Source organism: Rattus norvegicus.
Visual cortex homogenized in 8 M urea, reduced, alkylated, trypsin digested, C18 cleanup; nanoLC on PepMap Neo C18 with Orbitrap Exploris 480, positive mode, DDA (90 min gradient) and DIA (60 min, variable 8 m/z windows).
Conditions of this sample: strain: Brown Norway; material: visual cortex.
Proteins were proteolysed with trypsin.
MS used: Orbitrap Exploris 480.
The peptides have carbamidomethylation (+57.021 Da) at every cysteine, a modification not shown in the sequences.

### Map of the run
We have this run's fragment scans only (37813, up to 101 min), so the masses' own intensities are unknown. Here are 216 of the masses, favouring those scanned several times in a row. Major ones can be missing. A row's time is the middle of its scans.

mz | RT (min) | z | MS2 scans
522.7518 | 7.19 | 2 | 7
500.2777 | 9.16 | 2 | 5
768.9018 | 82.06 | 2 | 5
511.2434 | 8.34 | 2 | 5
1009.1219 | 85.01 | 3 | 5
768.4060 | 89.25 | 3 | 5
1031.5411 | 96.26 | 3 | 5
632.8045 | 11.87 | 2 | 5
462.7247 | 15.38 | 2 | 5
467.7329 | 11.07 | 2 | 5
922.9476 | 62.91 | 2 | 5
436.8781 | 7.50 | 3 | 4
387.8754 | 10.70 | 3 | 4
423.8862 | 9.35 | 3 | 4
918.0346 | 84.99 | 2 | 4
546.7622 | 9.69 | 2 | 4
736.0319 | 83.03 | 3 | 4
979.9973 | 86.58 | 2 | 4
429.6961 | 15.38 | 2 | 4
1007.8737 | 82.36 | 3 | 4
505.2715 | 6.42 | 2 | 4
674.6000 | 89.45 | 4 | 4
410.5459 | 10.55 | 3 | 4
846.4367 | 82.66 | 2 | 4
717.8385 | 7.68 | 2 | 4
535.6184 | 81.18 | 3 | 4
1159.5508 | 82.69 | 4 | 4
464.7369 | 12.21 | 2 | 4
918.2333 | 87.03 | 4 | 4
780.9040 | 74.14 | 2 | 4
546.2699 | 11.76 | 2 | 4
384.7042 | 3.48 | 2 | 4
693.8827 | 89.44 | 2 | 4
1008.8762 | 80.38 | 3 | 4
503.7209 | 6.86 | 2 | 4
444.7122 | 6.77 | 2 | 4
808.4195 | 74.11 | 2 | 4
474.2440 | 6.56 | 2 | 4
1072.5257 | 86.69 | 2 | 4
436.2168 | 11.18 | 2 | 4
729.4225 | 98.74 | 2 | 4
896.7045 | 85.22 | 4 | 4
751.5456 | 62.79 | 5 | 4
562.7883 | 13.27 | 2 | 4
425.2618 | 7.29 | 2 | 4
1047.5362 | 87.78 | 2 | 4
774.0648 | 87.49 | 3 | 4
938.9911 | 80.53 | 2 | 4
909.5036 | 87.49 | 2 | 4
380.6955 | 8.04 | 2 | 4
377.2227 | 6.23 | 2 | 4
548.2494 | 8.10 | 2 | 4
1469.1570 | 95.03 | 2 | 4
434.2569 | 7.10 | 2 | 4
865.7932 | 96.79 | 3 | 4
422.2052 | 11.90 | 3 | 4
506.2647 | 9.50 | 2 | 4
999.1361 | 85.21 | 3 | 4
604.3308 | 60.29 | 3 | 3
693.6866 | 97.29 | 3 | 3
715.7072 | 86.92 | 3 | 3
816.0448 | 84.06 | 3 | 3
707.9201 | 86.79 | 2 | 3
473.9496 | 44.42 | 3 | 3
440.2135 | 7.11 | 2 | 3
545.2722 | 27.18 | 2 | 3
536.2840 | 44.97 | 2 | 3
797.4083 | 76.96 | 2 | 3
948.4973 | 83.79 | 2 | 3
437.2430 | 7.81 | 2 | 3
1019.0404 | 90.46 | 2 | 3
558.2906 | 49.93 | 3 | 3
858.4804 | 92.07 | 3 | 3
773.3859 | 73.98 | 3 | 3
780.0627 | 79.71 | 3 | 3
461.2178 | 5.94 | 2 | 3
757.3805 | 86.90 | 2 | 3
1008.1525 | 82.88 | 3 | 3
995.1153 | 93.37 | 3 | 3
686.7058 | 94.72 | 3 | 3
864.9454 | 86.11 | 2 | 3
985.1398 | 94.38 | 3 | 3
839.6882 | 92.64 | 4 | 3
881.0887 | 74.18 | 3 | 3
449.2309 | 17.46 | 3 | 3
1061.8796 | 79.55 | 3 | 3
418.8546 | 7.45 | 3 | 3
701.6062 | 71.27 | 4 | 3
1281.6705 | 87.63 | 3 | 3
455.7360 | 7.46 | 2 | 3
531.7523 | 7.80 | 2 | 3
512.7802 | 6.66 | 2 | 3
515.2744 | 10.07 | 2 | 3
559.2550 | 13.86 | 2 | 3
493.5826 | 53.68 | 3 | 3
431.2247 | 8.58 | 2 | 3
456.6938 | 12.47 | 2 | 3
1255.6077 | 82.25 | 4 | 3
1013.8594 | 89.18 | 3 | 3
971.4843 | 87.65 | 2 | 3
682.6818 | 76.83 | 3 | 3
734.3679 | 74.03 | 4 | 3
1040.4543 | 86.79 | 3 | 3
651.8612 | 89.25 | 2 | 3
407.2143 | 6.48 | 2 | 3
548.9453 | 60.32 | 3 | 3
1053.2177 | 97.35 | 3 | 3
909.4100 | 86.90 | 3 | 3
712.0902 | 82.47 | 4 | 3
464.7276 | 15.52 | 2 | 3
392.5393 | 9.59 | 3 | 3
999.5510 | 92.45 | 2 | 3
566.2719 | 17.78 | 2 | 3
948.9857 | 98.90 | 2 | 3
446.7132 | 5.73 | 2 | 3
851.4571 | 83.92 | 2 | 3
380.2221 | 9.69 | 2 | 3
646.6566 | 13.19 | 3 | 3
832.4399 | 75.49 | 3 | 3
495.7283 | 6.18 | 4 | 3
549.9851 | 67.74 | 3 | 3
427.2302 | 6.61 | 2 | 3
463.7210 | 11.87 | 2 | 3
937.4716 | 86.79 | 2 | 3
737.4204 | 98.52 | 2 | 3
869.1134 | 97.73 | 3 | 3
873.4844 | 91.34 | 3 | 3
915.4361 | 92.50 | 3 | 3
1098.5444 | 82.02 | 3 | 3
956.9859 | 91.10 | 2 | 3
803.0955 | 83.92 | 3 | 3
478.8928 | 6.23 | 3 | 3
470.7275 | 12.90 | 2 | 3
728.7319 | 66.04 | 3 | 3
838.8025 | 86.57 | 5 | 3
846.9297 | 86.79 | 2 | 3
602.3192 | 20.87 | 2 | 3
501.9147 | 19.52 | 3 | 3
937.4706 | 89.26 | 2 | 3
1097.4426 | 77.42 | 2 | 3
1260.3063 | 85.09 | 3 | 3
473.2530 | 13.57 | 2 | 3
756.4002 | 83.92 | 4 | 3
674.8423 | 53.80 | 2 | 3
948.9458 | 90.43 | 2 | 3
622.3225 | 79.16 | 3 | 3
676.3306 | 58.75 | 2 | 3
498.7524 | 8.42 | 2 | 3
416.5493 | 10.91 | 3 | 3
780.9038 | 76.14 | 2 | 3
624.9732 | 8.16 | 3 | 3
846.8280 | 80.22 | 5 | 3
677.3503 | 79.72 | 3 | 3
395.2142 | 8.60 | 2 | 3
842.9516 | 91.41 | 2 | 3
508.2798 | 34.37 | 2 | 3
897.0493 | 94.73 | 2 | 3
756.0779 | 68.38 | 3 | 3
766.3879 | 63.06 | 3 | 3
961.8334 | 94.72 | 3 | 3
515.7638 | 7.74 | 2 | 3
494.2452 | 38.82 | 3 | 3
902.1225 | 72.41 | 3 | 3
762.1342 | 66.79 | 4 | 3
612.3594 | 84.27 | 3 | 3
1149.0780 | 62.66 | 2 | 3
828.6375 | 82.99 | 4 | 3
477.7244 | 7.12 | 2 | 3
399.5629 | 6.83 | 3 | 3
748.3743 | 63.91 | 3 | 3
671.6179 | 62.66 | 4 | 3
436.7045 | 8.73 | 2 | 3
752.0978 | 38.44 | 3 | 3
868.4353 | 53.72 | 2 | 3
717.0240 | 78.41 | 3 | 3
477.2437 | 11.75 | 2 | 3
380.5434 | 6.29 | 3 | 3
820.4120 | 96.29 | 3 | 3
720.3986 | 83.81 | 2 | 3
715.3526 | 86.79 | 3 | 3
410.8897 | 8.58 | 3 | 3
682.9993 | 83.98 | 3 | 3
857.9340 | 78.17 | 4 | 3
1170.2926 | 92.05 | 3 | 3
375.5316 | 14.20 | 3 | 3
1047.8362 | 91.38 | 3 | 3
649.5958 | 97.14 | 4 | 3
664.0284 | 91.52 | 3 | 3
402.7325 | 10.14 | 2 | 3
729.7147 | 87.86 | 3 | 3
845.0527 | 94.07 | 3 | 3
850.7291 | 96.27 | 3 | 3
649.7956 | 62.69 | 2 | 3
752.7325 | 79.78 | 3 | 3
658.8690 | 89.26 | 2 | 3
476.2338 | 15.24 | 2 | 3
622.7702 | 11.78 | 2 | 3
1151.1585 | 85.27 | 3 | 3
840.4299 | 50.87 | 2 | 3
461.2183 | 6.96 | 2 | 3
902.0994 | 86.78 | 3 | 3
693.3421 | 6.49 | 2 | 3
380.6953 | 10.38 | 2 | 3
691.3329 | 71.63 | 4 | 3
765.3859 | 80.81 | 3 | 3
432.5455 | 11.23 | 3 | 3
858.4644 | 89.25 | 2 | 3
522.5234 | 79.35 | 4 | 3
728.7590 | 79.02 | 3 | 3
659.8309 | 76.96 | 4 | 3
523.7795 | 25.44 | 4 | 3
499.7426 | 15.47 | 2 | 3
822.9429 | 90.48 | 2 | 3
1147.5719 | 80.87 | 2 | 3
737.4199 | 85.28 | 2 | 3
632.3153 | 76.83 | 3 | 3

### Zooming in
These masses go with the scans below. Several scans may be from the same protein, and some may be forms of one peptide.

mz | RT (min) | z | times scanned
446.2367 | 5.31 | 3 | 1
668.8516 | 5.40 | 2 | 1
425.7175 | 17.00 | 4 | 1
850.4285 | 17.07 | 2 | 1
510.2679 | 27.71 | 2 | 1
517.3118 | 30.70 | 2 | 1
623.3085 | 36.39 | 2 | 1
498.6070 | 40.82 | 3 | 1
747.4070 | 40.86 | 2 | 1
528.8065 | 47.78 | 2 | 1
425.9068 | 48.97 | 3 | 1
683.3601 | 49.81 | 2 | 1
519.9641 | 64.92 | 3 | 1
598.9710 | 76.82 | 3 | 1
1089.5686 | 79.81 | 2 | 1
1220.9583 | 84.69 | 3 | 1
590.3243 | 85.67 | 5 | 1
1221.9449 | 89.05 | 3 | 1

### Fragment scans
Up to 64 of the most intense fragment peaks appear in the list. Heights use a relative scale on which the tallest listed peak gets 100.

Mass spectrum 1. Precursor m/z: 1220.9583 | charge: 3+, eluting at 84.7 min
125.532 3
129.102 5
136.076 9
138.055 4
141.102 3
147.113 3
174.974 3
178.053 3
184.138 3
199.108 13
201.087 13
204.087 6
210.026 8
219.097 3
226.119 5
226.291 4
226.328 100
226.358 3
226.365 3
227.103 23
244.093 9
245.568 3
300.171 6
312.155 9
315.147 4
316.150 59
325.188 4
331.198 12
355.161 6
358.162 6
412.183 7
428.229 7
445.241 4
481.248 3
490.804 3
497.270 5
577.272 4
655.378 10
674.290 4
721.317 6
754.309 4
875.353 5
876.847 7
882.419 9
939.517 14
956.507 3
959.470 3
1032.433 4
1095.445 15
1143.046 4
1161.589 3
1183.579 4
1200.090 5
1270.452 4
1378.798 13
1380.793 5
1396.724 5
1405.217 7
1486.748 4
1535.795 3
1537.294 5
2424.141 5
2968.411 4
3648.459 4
Suggested sequence: IWQYVYSKDQLQTFSEEHPVLLTEAPLNPSK (highly likely, 90%)
From: a variant or close relative of Alpha-centractin (Actr1a, P85515)
Ions assigned:
129.102	y1-H2O
136.076	Imm-Y
147.113	y1
300.171	b2
331.198	y3
428.229	b3
445.241	y4
655.378	y6
956.507	y9
1183.579	b9
1378.798	y13
1535.795	y27++

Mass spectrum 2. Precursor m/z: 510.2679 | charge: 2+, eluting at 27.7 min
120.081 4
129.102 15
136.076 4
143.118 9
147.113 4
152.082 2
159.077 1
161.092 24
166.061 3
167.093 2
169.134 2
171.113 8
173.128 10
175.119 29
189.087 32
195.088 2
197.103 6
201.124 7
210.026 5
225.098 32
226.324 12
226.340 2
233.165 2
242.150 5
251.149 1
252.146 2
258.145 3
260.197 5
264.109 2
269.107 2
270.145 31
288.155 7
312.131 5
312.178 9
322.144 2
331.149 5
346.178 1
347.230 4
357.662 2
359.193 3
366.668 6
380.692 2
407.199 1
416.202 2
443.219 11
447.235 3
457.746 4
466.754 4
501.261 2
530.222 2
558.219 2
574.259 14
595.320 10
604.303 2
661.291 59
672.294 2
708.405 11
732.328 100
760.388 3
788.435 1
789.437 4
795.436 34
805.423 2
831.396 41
Suggested sequence: SHSIGYSIR (highly likely, 95%)
From: TPD52 like 1 (Tpd52l1, A0A8I6G8U7)
Ions assigned:
136.076	Imm-Y
175.119	y1
197.103	a2
225.098	b2
258.145	SIG internal
312.131	b3
357.662	b7-H2O++
366.668	b7++
457.746	y8-H2O++
466.754	y8++
501.261	precursor-H2O++
595.320	y5
708.405	y6
732.328	b7
795.436	y7
Another precursor seems to contribute: STVASMMHR/2 at m/z 510.24, with b2 189.087, b3 288.155, y2 312.178, b4 359.193, y3 443.219, y4 574.259, y5 661.291, y7 831.396

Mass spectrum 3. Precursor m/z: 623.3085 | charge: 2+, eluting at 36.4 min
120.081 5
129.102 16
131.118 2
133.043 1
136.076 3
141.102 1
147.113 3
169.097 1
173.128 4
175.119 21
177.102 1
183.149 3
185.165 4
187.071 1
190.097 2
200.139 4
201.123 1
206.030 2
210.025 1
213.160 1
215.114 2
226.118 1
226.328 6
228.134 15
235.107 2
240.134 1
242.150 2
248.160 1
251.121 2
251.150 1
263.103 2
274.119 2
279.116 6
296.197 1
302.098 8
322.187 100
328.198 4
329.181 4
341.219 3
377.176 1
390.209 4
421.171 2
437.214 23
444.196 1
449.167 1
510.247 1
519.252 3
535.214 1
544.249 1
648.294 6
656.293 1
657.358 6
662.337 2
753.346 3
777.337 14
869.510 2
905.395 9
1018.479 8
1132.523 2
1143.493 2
Suggested sequence: LNLQEEEGSAR (almost certain, 99%)
From: Ankyrin-3 (Ank3, O70511)
Ions assigned:
175.119	y1
200.139	a2
228.134	b2
251.121	y5-H2O++
341.219	b3
390.209	y4
444.196	y8-H2O++
519.252	y5
648.294	y6
777.337	y7
905.395	y8
1018.479	y9
1132.523	y10

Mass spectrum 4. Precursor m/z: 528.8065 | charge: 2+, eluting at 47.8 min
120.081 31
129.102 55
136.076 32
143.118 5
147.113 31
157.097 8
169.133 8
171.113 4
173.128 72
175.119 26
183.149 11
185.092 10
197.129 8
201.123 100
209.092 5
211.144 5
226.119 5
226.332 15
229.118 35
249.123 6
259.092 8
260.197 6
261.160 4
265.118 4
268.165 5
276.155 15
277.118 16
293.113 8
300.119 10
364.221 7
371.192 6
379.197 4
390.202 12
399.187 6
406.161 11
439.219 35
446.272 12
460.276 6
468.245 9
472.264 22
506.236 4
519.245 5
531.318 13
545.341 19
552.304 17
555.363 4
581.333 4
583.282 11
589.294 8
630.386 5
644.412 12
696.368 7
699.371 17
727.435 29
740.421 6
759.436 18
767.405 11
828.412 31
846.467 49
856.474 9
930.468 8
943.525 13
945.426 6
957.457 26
Suggested sequence: LPSDVVTAVR (almost certain, 99%)
From: Ornithine aminotransferase, mitochondrial (Oat, P04182)
Ions assigned:
175.119	y1
183.149	a2
211.144	b2
446.272	y4
472.264	y9++
545.341	y5
644.412	y6
759.436	y7
846.467	y8
943.525	y9
Another precursor seems to contribute: VEEFLYEK/2 at m/z 528.77, with y1 147.113, b2 229.118, y2 276.155, y3 439.219, y4 552.304, y5 699.371, y6 828.412, y7 957.457

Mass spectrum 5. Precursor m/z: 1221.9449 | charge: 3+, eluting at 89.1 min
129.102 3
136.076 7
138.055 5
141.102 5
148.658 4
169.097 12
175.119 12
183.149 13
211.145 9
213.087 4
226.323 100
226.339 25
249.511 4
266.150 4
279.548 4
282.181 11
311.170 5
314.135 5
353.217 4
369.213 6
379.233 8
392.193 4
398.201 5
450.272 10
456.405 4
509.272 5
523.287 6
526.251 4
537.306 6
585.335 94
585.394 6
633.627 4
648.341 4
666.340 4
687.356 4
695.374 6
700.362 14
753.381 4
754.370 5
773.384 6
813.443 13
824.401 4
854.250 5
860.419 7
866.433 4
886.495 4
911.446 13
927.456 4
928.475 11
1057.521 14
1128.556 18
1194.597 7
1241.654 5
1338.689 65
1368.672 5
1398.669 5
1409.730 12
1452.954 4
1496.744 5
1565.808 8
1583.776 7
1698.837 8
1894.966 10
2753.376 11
Suggested sequence: SEPAPLASSAPPAGSLYSSPVNSSAPLAEDIDPELAR (highly likely, 90%)
From: Hepatocyte growth factor-regulated tyrosine kinase substrate (Hgs, Q9JJ50)
Ions assigned:
136.076	Imm-Y
141.102	PA-CO internal
169.097	PA internal
175.119	y1
183.149	PL-CO internal
211.145	PL internal
213.087	DP internal
266.150	PAP internal
282.181	APL internal
311.170	PVN internal
314.135	b3
353.217	APLA internal
369.213	PLAS internal
379.233	PAPL internal
398.201	SPVN internal
450.272	PAPLA internal
523.287	PPAGSL internal
526.251	PLAED internal
537.306	PAPLAS internal
585.335	y5
648.341	b7-H2O
666.340	b7
700.362	y6
753.381	b8
813.443	y7
911.446	b10
928.475	y8
1057.521	y9
1128.556	y10
1241.654	y11
1338.689	y12
1368.672	y27-NH3++
1409.730	y13
1496.744	y14
1583.776	y15
2753.376	y27

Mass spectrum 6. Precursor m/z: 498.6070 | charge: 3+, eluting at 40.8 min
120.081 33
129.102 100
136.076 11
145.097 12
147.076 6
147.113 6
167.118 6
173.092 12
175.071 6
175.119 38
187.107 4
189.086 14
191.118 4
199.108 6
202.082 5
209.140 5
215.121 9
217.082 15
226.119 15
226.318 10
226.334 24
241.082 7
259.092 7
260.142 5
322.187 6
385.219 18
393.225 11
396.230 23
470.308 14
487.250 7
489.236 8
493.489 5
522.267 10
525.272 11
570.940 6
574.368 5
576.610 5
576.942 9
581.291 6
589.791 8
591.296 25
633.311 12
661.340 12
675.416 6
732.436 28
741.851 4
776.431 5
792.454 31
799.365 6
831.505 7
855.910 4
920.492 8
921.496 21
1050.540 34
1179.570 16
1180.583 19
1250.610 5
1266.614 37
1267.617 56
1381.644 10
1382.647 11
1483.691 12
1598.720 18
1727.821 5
Suggested sequence: ATAAFSNVGTAISRK (highly likely, 90%)
From: TPD52 like 1 (Tpd52l1, A0A8I6G8U7)
Ions assigned:
120.081	Imm-F
129.102	y1-H2O
145.097	a2
147.113	y1
173.092	b2
226.119	b3-H2O
574.368	y5
675.416	y6
732.436	y7
831.505	y8

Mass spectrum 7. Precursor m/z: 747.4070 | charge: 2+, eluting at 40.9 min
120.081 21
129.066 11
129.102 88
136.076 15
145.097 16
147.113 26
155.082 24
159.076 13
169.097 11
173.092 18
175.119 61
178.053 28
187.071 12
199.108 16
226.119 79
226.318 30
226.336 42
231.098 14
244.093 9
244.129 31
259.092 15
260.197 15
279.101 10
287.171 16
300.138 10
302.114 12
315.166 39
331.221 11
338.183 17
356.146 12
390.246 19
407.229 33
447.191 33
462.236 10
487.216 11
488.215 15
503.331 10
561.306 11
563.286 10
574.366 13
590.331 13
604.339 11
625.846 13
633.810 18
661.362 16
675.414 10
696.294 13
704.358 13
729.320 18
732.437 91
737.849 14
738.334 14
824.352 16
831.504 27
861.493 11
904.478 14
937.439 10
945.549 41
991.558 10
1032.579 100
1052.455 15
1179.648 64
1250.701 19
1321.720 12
Same neutral mass as scan 6, in a different charge state and at about the same time. Shared peaks include that scan's b2, y1, y5, y6, y7 and y8.
Suggested sequence: ATAAFSNVGTAISRK (almost certain, 99%)
From: TPD52 like 1 (Tpd52l1, A0A8I6G8U7)
Ions assigned:
120.081	Imm-F
129.102	y1-H2O
145.097	a2
147.113	y1
155.082	b2-H2O
159.076	GT internal
173.092	b2
226.119	b3-H2O
244.129	b3
287.171	a4
315.166	b4
390.246	y3
462.236	b5
503.331	y4
574.366	y5
590.331	y11++
625.846	y12++
661.362	y13++
675.414	y6
732.437	y7
831.504	y8
945.549	y9
1032.579	y10
1179.648	y11
1321.720	y13

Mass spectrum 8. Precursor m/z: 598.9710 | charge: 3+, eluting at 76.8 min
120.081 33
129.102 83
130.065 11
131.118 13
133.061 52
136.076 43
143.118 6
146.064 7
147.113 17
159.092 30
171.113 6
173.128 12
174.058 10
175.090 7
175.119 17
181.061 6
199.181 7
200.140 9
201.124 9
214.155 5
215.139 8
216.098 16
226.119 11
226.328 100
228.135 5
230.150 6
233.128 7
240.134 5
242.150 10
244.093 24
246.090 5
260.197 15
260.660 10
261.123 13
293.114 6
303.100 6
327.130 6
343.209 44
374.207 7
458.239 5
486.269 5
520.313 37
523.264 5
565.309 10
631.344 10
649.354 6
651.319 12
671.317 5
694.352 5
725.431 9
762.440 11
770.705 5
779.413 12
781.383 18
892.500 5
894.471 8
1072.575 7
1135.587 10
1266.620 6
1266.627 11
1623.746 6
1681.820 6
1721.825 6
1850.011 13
Suggested sequence: LGMNLMNELKQNFSR (highly likely, 90%)
From: TPD52 like 1 (Tpd52l1, A0A8I6G8U7)
Ions assigned:
120.081	Imm-F
143.118	a2
171.113	b2
175.119	y1
523.264	y4
651.319	y5
779.413	y6
892.500	y7
1135.587	y9
1266.627	y10
1681.820	y14
Another precursor seems to contribute: DQWTKYEEDKFYLEPYLK/4 at m/z 599.54, with y1 147.113, b2 244.093, y2 260.197, y4 520.313, y5 649.354, y6 762.440, y8 1072.575

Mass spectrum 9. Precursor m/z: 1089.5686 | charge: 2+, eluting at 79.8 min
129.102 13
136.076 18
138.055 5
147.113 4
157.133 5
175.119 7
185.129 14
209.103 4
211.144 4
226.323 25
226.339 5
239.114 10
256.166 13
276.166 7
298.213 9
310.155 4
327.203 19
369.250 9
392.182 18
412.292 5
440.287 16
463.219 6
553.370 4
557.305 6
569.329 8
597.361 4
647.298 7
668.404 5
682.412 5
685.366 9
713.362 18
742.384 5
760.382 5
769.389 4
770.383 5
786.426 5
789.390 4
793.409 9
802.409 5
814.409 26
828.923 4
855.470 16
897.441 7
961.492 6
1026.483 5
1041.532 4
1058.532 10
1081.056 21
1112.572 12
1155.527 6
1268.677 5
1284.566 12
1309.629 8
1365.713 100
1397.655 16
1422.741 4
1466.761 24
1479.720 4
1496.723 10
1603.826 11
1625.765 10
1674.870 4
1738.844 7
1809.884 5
Suggested sequence: IAIAALEVLEEEHLAENADK (almost certain, 99%)
From: Ornithine aminotransferase, mitochondrial (Oat, P04182)
Ions assigned:
129.102	y1-H2O
147.113	y1
157.133	a2
185.129	b2
256.166	AIA internal
298.213	b3
327.203	AIAA internal
369.250	b4
412.292	a5
440.287	b5
553.370	b6
647.298	y6
682.412	b7
760.382	y7
897.441	y8
1026.483	y9
1081.056	precursor-NH3++
1155.527	y10
1284.566	y11
1397.655	y12
1496.723	y13
1625.765	y14
1738.844	y15
1809.884	y16

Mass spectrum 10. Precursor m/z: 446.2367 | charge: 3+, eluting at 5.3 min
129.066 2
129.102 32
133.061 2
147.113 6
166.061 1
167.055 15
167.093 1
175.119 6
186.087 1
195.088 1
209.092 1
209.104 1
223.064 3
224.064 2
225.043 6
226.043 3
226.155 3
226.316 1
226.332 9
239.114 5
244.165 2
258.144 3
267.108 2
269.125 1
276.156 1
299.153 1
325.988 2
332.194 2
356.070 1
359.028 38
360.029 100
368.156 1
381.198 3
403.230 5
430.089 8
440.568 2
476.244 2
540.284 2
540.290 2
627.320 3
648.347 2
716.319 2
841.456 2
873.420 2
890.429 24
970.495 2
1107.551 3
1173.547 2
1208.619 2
Suggested sequence: KTHETLSHAGQK (highly likely, 90%)
From: TPD52 like 1 (Tpd52l1, A0A8I6G8U7)
Ions assigned:
129.102	y1-H2O
147.113	y1
258.144	y2-NH3
299.153	b5++
332.194	y3
403.230	y4
540.290	y5
627.320	y6
841.456	y8
970.495	y9
1107.551	y10

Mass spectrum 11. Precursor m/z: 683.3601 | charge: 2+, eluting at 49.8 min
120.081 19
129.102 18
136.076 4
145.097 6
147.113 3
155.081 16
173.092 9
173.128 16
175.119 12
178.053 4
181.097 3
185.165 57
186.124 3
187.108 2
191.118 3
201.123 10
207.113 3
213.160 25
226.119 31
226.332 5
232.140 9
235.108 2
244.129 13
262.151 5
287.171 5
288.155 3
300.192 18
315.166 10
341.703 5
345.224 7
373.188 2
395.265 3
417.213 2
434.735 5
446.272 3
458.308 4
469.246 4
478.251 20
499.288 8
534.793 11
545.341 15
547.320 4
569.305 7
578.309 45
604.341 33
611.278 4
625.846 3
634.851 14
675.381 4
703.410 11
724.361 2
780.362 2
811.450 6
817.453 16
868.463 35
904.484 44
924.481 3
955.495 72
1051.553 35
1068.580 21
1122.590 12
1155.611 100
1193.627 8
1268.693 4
Relative to scan 6, this peptide measures about 128.09 Da lighter. The peaks in common include that scan's b2. Shifted by that mass: scan 6's y5 to 446.272 (y4 here), y6 to 547.320 (y5 here), y7 to 604.341 (y6 here), y8 to 703.410 (y7 here).
Suggested sequence: ATAAFSNVGTAISR (almost certain, 99%)
From: TPD52 like 1 (Tpd52l1, A0A8I6G8U7)
Ions assigned:
120.081	Imm-F
145.097	a2
155.081	b2-H2O
173.092	b2
175.119	y1
226.119	b3-H2O
244.129	b3
262.151	y2
287.171	a4
315.166	b4
446.272	y4
547.320	y5
604.341	y6
703.410	y7
817.453	y8
904.484	y9
1051.553	y10
1122.590	y11
1193.627	y12

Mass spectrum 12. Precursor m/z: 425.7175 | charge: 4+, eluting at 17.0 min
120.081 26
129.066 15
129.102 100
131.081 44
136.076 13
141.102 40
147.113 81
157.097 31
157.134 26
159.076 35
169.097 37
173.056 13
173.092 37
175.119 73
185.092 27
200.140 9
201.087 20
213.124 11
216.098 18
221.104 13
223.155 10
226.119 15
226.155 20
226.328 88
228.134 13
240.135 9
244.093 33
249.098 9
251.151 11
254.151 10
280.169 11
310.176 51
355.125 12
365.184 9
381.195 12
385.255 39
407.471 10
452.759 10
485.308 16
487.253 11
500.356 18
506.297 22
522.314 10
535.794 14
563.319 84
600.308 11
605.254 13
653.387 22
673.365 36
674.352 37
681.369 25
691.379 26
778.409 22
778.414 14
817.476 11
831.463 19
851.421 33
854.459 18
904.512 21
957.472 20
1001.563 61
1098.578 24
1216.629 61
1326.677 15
Suggested sequence: AEDGAAPSPSSETPKKK (highly likely, 90%)
From: Myristoylated alanine-rich C-kinase substrate (Marcks, P30009)
Ions assigned:
129.102	y1-H2O
147.113	y1
173.092	a2
201.087	b2
355.125	b4-H2O
452.759	y8++
500.356	y4
535.794	y10-H2O++
817.476	y7
904.512	y8
1001.563	y9

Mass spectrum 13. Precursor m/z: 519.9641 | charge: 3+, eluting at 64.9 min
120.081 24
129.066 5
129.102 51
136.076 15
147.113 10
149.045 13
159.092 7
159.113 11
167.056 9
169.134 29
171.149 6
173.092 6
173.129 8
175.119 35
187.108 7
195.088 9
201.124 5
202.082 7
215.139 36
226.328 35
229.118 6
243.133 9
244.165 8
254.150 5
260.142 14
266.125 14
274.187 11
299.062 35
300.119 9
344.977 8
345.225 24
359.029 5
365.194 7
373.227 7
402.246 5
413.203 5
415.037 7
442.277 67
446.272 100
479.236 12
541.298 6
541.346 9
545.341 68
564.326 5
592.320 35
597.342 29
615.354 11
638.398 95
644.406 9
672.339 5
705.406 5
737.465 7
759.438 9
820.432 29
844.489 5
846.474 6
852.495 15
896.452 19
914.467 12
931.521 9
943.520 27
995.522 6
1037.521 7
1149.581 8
Against scan 4, the neutral mass is about 501.27 Da heavier. Recurring here: that scan's y1, y4, y5, y6, y7, y8 and y9.
Suggested sequence: ELMKLPSDVVTAVR (highly likely, 90%)
From: Ornithine aminotransferase, mitochondrial (Oat, P04182)
Ions assigned:
175.119	y1
215.139	a2
243.133	b2
274.187	y2
300.119	PSD internal
345.225	y3
373.227	LMK internal
413.203	LPSD internal
446.272	y4
545.341	y5
597.342	b5-H2O
615.354	b5
644.406	y6
759.438	y7
846.474	y8
896.452	b8-H2O
914.467	b8
943.520	y9
995.522	b9-H2O
Another precursor seems to contribute: GHAVNLLDVPVPVAR/3 at m/z 519.64, with b2 195.088, b3 266.125, b4 365.194, y4 442.277, b5 479.236, y5 541.346, b6 592.320, y6 638.398, b7 705.406, y7 737.465, b8 820.432, y8 852.495

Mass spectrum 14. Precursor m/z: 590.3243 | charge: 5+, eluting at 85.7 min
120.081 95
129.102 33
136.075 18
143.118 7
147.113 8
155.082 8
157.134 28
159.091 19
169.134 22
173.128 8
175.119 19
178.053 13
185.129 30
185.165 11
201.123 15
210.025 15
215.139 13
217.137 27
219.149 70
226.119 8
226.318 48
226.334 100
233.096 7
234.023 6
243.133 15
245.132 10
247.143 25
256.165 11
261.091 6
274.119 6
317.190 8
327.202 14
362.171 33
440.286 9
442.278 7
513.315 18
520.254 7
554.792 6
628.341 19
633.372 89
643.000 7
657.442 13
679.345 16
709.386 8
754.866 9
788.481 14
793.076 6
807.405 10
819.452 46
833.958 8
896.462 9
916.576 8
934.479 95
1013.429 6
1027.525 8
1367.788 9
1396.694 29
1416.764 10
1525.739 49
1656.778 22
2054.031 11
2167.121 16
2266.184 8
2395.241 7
Relative to scan 9, the neutral mass is about 769.46 Da heavier. Shared peaks include that scan's b2, b5 and y1. Moved by the same mass: that scan's y6 to 1416.764 (y13 here), y11 to 2054.031 (y18 here), y12 to 2167.121 (y19 here), y13 to 2266.184 (y20 here), y14 to 2395.241 (y21 here).
Suggested sequence: IAIAALEVLEEEHLAENADKMGAILRK (highly likely, 90%)
From: Ornithine aminotransferase, mitochondrial (Oat, P04182)
Ions assigned:
129.102	y1-H2O
147.113	y1
157.134	a2
185.129	b2
440.286	b5
657.442	y6
788.481	y7
833.958	y15++
916.576	y8
1027.525	y18++
1416.764	y13
2054.031	y18
2167.121	y19
2266.184	y20
2395.241	y21
Another precursor seems to contribute: FVDWPTFLR/2 at m/z 590.81, with y1 175.119, b2 247.143, b3 362.171, y5 633.372, y6 819.452, y7 934.479

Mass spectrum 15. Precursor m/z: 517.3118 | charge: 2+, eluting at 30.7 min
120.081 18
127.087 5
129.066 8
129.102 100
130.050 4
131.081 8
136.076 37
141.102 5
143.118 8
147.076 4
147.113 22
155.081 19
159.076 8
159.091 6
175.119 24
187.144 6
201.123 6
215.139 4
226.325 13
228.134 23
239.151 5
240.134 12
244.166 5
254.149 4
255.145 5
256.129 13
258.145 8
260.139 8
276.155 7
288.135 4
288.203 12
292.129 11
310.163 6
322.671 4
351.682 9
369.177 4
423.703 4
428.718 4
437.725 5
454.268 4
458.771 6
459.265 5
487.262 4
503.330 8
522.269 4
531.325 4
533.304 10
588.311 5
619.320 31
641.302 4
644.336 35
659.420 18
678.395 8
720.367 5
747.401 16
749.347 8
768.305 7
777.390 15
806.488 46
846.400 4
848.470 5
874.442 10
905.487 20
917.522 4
Suggested sequence: VQFGVVTRK (almost certain, 98%)
From: Hepatocyte growth factor-regulated tyrosine kinase substrate (Hgs, Q9JJ50)
Ions assigned:
120.081	Imm-F
129.102	y1-H2O
147.113	y1
228.134	b2
458.771	y8-H2O++
459.265	y8-NH3++
503.330	y4
659.420	y6
806.488	y7
917.522	y8-NH3

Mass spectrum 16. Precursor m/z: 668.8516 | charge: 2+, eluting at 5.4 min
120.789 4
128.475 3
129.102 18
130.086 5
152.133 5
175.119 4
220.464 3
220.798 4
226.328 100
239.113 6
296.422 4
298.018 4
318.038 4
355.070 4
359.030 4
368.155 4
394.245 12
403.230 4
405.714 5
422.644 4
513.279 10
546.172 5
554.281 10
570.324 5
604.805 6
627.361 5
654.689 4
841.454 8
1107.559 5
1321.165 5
Same neutral mass as scan 10, at another charge and at about the same time. The peaks in common include that scan's y4, y8 and y10.
Suggested sequence: KTHETLSHAGQK (highly likely, 90%)
From: TPD52 like 1 (Tpd52l1, A0A8I6G8U7)
Ions assigned:
129.102	y1-H2O
130.086	y1-NH3
403.230	y4
554.281	y10++
604.805	y11++
841.454	y8
1107.559	y10

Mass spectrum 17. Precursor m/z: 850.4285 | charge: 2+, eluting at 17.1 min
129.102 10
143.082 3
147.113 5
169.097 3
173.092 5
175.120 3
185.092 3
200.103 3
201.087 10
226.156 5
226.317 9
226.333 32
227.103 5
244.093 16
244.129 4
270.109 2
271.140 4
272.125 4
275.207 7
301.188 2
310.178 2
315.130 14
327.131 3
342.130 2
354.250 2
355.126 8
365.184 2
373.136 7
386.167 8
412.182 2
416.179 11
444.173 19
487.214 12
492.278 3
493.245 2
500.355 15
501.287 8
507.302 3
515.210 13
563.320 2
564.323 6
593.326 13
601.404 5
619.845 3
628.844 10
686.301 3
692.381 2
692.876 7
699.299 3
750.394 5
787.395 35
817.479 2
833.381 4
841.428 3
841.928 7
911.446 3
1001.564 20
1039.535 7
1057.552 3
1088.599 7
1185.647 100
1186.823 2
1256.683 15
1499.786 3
Same neutral mass as scan 12, in a different charge state and at about the same time. The peaks in common include that scan's b2, y1, y4, y7 and y9.
Suggested sequence: AEDGAAPSPSSETPKKK (almost certain, 99%)
From: Myristoylated alanine-rich C-kinase substrate (Marcks, P30009)
Ions assigned:
129.102	y1-H2O
143.082	AA internal
147.113	y1
169.097	AP internal
173.092	a2
185.092	PS internal
200.103	GAA internal
201.087	b2
226.156	PK internal
244.093	DGA internal
272.125	SPS internal
275.207	y2
315.130	DGAA internal
354.250	PKK internal
355.126	b4-H2O
373.136	b4
416.179	a5
444.173	b5
487.214	a6
492.278	y9-H2O++
500.355	y4
501.287	y9++
515.210	b6
593.326	y11++
601.404	y5
619.845	y12-H2O++
628.844	y12++
692.876	y14++
699.299	b8
750.394	y15++
817.479	y7
841.428	precursor-H2O++
1001.564	y9
1088.599	y10
1185.647	y11
1256.683	y12
1499.786	y15

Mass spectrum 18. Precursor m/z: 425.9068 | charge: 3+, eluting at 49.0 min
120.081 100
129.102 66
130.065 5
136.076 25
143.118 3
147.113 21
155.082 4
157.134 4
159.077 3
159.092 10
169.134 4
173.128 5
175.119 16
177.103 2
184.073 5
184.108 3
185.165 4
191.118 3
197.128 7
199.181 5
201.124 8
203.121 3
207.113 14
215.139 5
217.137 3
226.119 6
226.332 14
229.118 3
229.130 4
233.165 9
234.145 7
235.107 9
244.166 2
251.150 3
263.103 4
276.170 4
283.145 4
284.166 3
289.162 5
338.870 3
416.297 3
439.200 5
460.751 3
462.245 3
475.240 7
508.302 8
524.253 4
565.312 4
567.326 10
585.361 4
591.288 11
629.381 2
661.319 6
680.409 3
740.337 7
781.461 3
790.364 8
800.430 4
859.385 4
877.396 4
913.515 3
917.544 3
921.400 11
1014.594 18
Suggested sequence: SFKLSGFSFKK (highly likely, 90%)
From: Myristoylated alanine-rich C-kinase substrate (Marcks, P30009)
Ions assigned:
120.081	Imm-F
129.102	y1-H2O
147.113	y1
207.113	a2
235.107	b2
439.200	GFSF internal
800.430	y7
913.515	y8
Another precursor seems to contribute: INKMEWWNR/3 at m/z 426.21, with y1 175.119, y2 289.162, y3 475.240, y4 661.319, y5 790.364, y6 921.400

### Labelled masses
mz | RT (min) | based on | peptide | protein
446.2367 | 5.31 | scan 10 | KTHETLSHAGQK | Tpd52l1
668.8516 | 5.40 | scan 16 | KTHETLSHAGQK | Tpd52l1
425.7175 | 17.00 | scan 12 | AEDGAAPSPSSETPKKK | Marcks
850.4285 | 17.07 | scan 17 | AEDGAAPSPSSETPKKK | Marcks
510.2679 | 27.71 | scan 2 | SHSIGYSIR | Tpd52l1
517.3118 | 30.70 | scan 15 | VQFGVVTRK | Hgs
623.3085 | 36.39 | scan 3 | LNLQEEEGSAR | Ank3
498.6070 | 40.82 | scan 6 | ATAAFSNVGTAISRK | Tpd52l1
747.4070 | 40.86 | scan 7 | ATAAFSNVGTAISRK | Tpd52l1
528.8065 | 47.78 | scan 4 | LPSDVVTAVR | Oat
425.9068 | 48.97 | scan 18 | SFKLSGFSFKK | Marcks
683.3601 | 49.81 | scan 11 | ATAAFSNVGTAISR | Tpd52l1
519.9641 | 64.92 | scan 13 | ELMKLPSDVVTAVR | Oat
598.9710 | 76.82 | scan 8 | LGMNLMNELKQNFSR | Tpd52l1
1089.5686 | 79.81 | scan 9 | IAIAALEVLEEEHLAENADK | Oat
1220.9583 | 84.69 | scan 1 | IWQYVYSKDQLQTFSEEHPVLLTEAPLNPSK | a variant or close relative of Actr1a
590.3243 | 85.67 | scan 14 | IAIAALEVLEEEHLAENADKMGAILRK | Oat
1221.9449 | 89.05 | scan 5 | SEPAPLASSAPPAGSLYSSPVNSSAPLAEDIDPELAR | Hgs

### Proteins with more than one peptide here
- Scans 2, 6, 7, 8, 10, 11 and 16: 5 peptides of TPD52 like 1 (Tpd52l1, A0A8I6G8U7). These scans cover residues 71-85, 98-124 and 130-138 of its 209 residues.
- Scans 4, 9, 13 and 14: 4 peptides of Ornithine aminotransferase, mitochondrial (Oat, P04182). These scans cover residues 332-372 of its 439 residues.
- Scans 5 and 15: 2 peptides of Hepatocyte growth factor-regulated tyrosine kinase substrate (Hgs, Q9JJ50). These scans cover residues 171-179 and 292-328 of its 776 residues.
- Scans 12, 17 and 18: 2 peptides of Myristoylated alanine-rich C-kinase substrate (Marcks, P30009). These scans cover residues 131-147 and 156-166 of its 309 residues.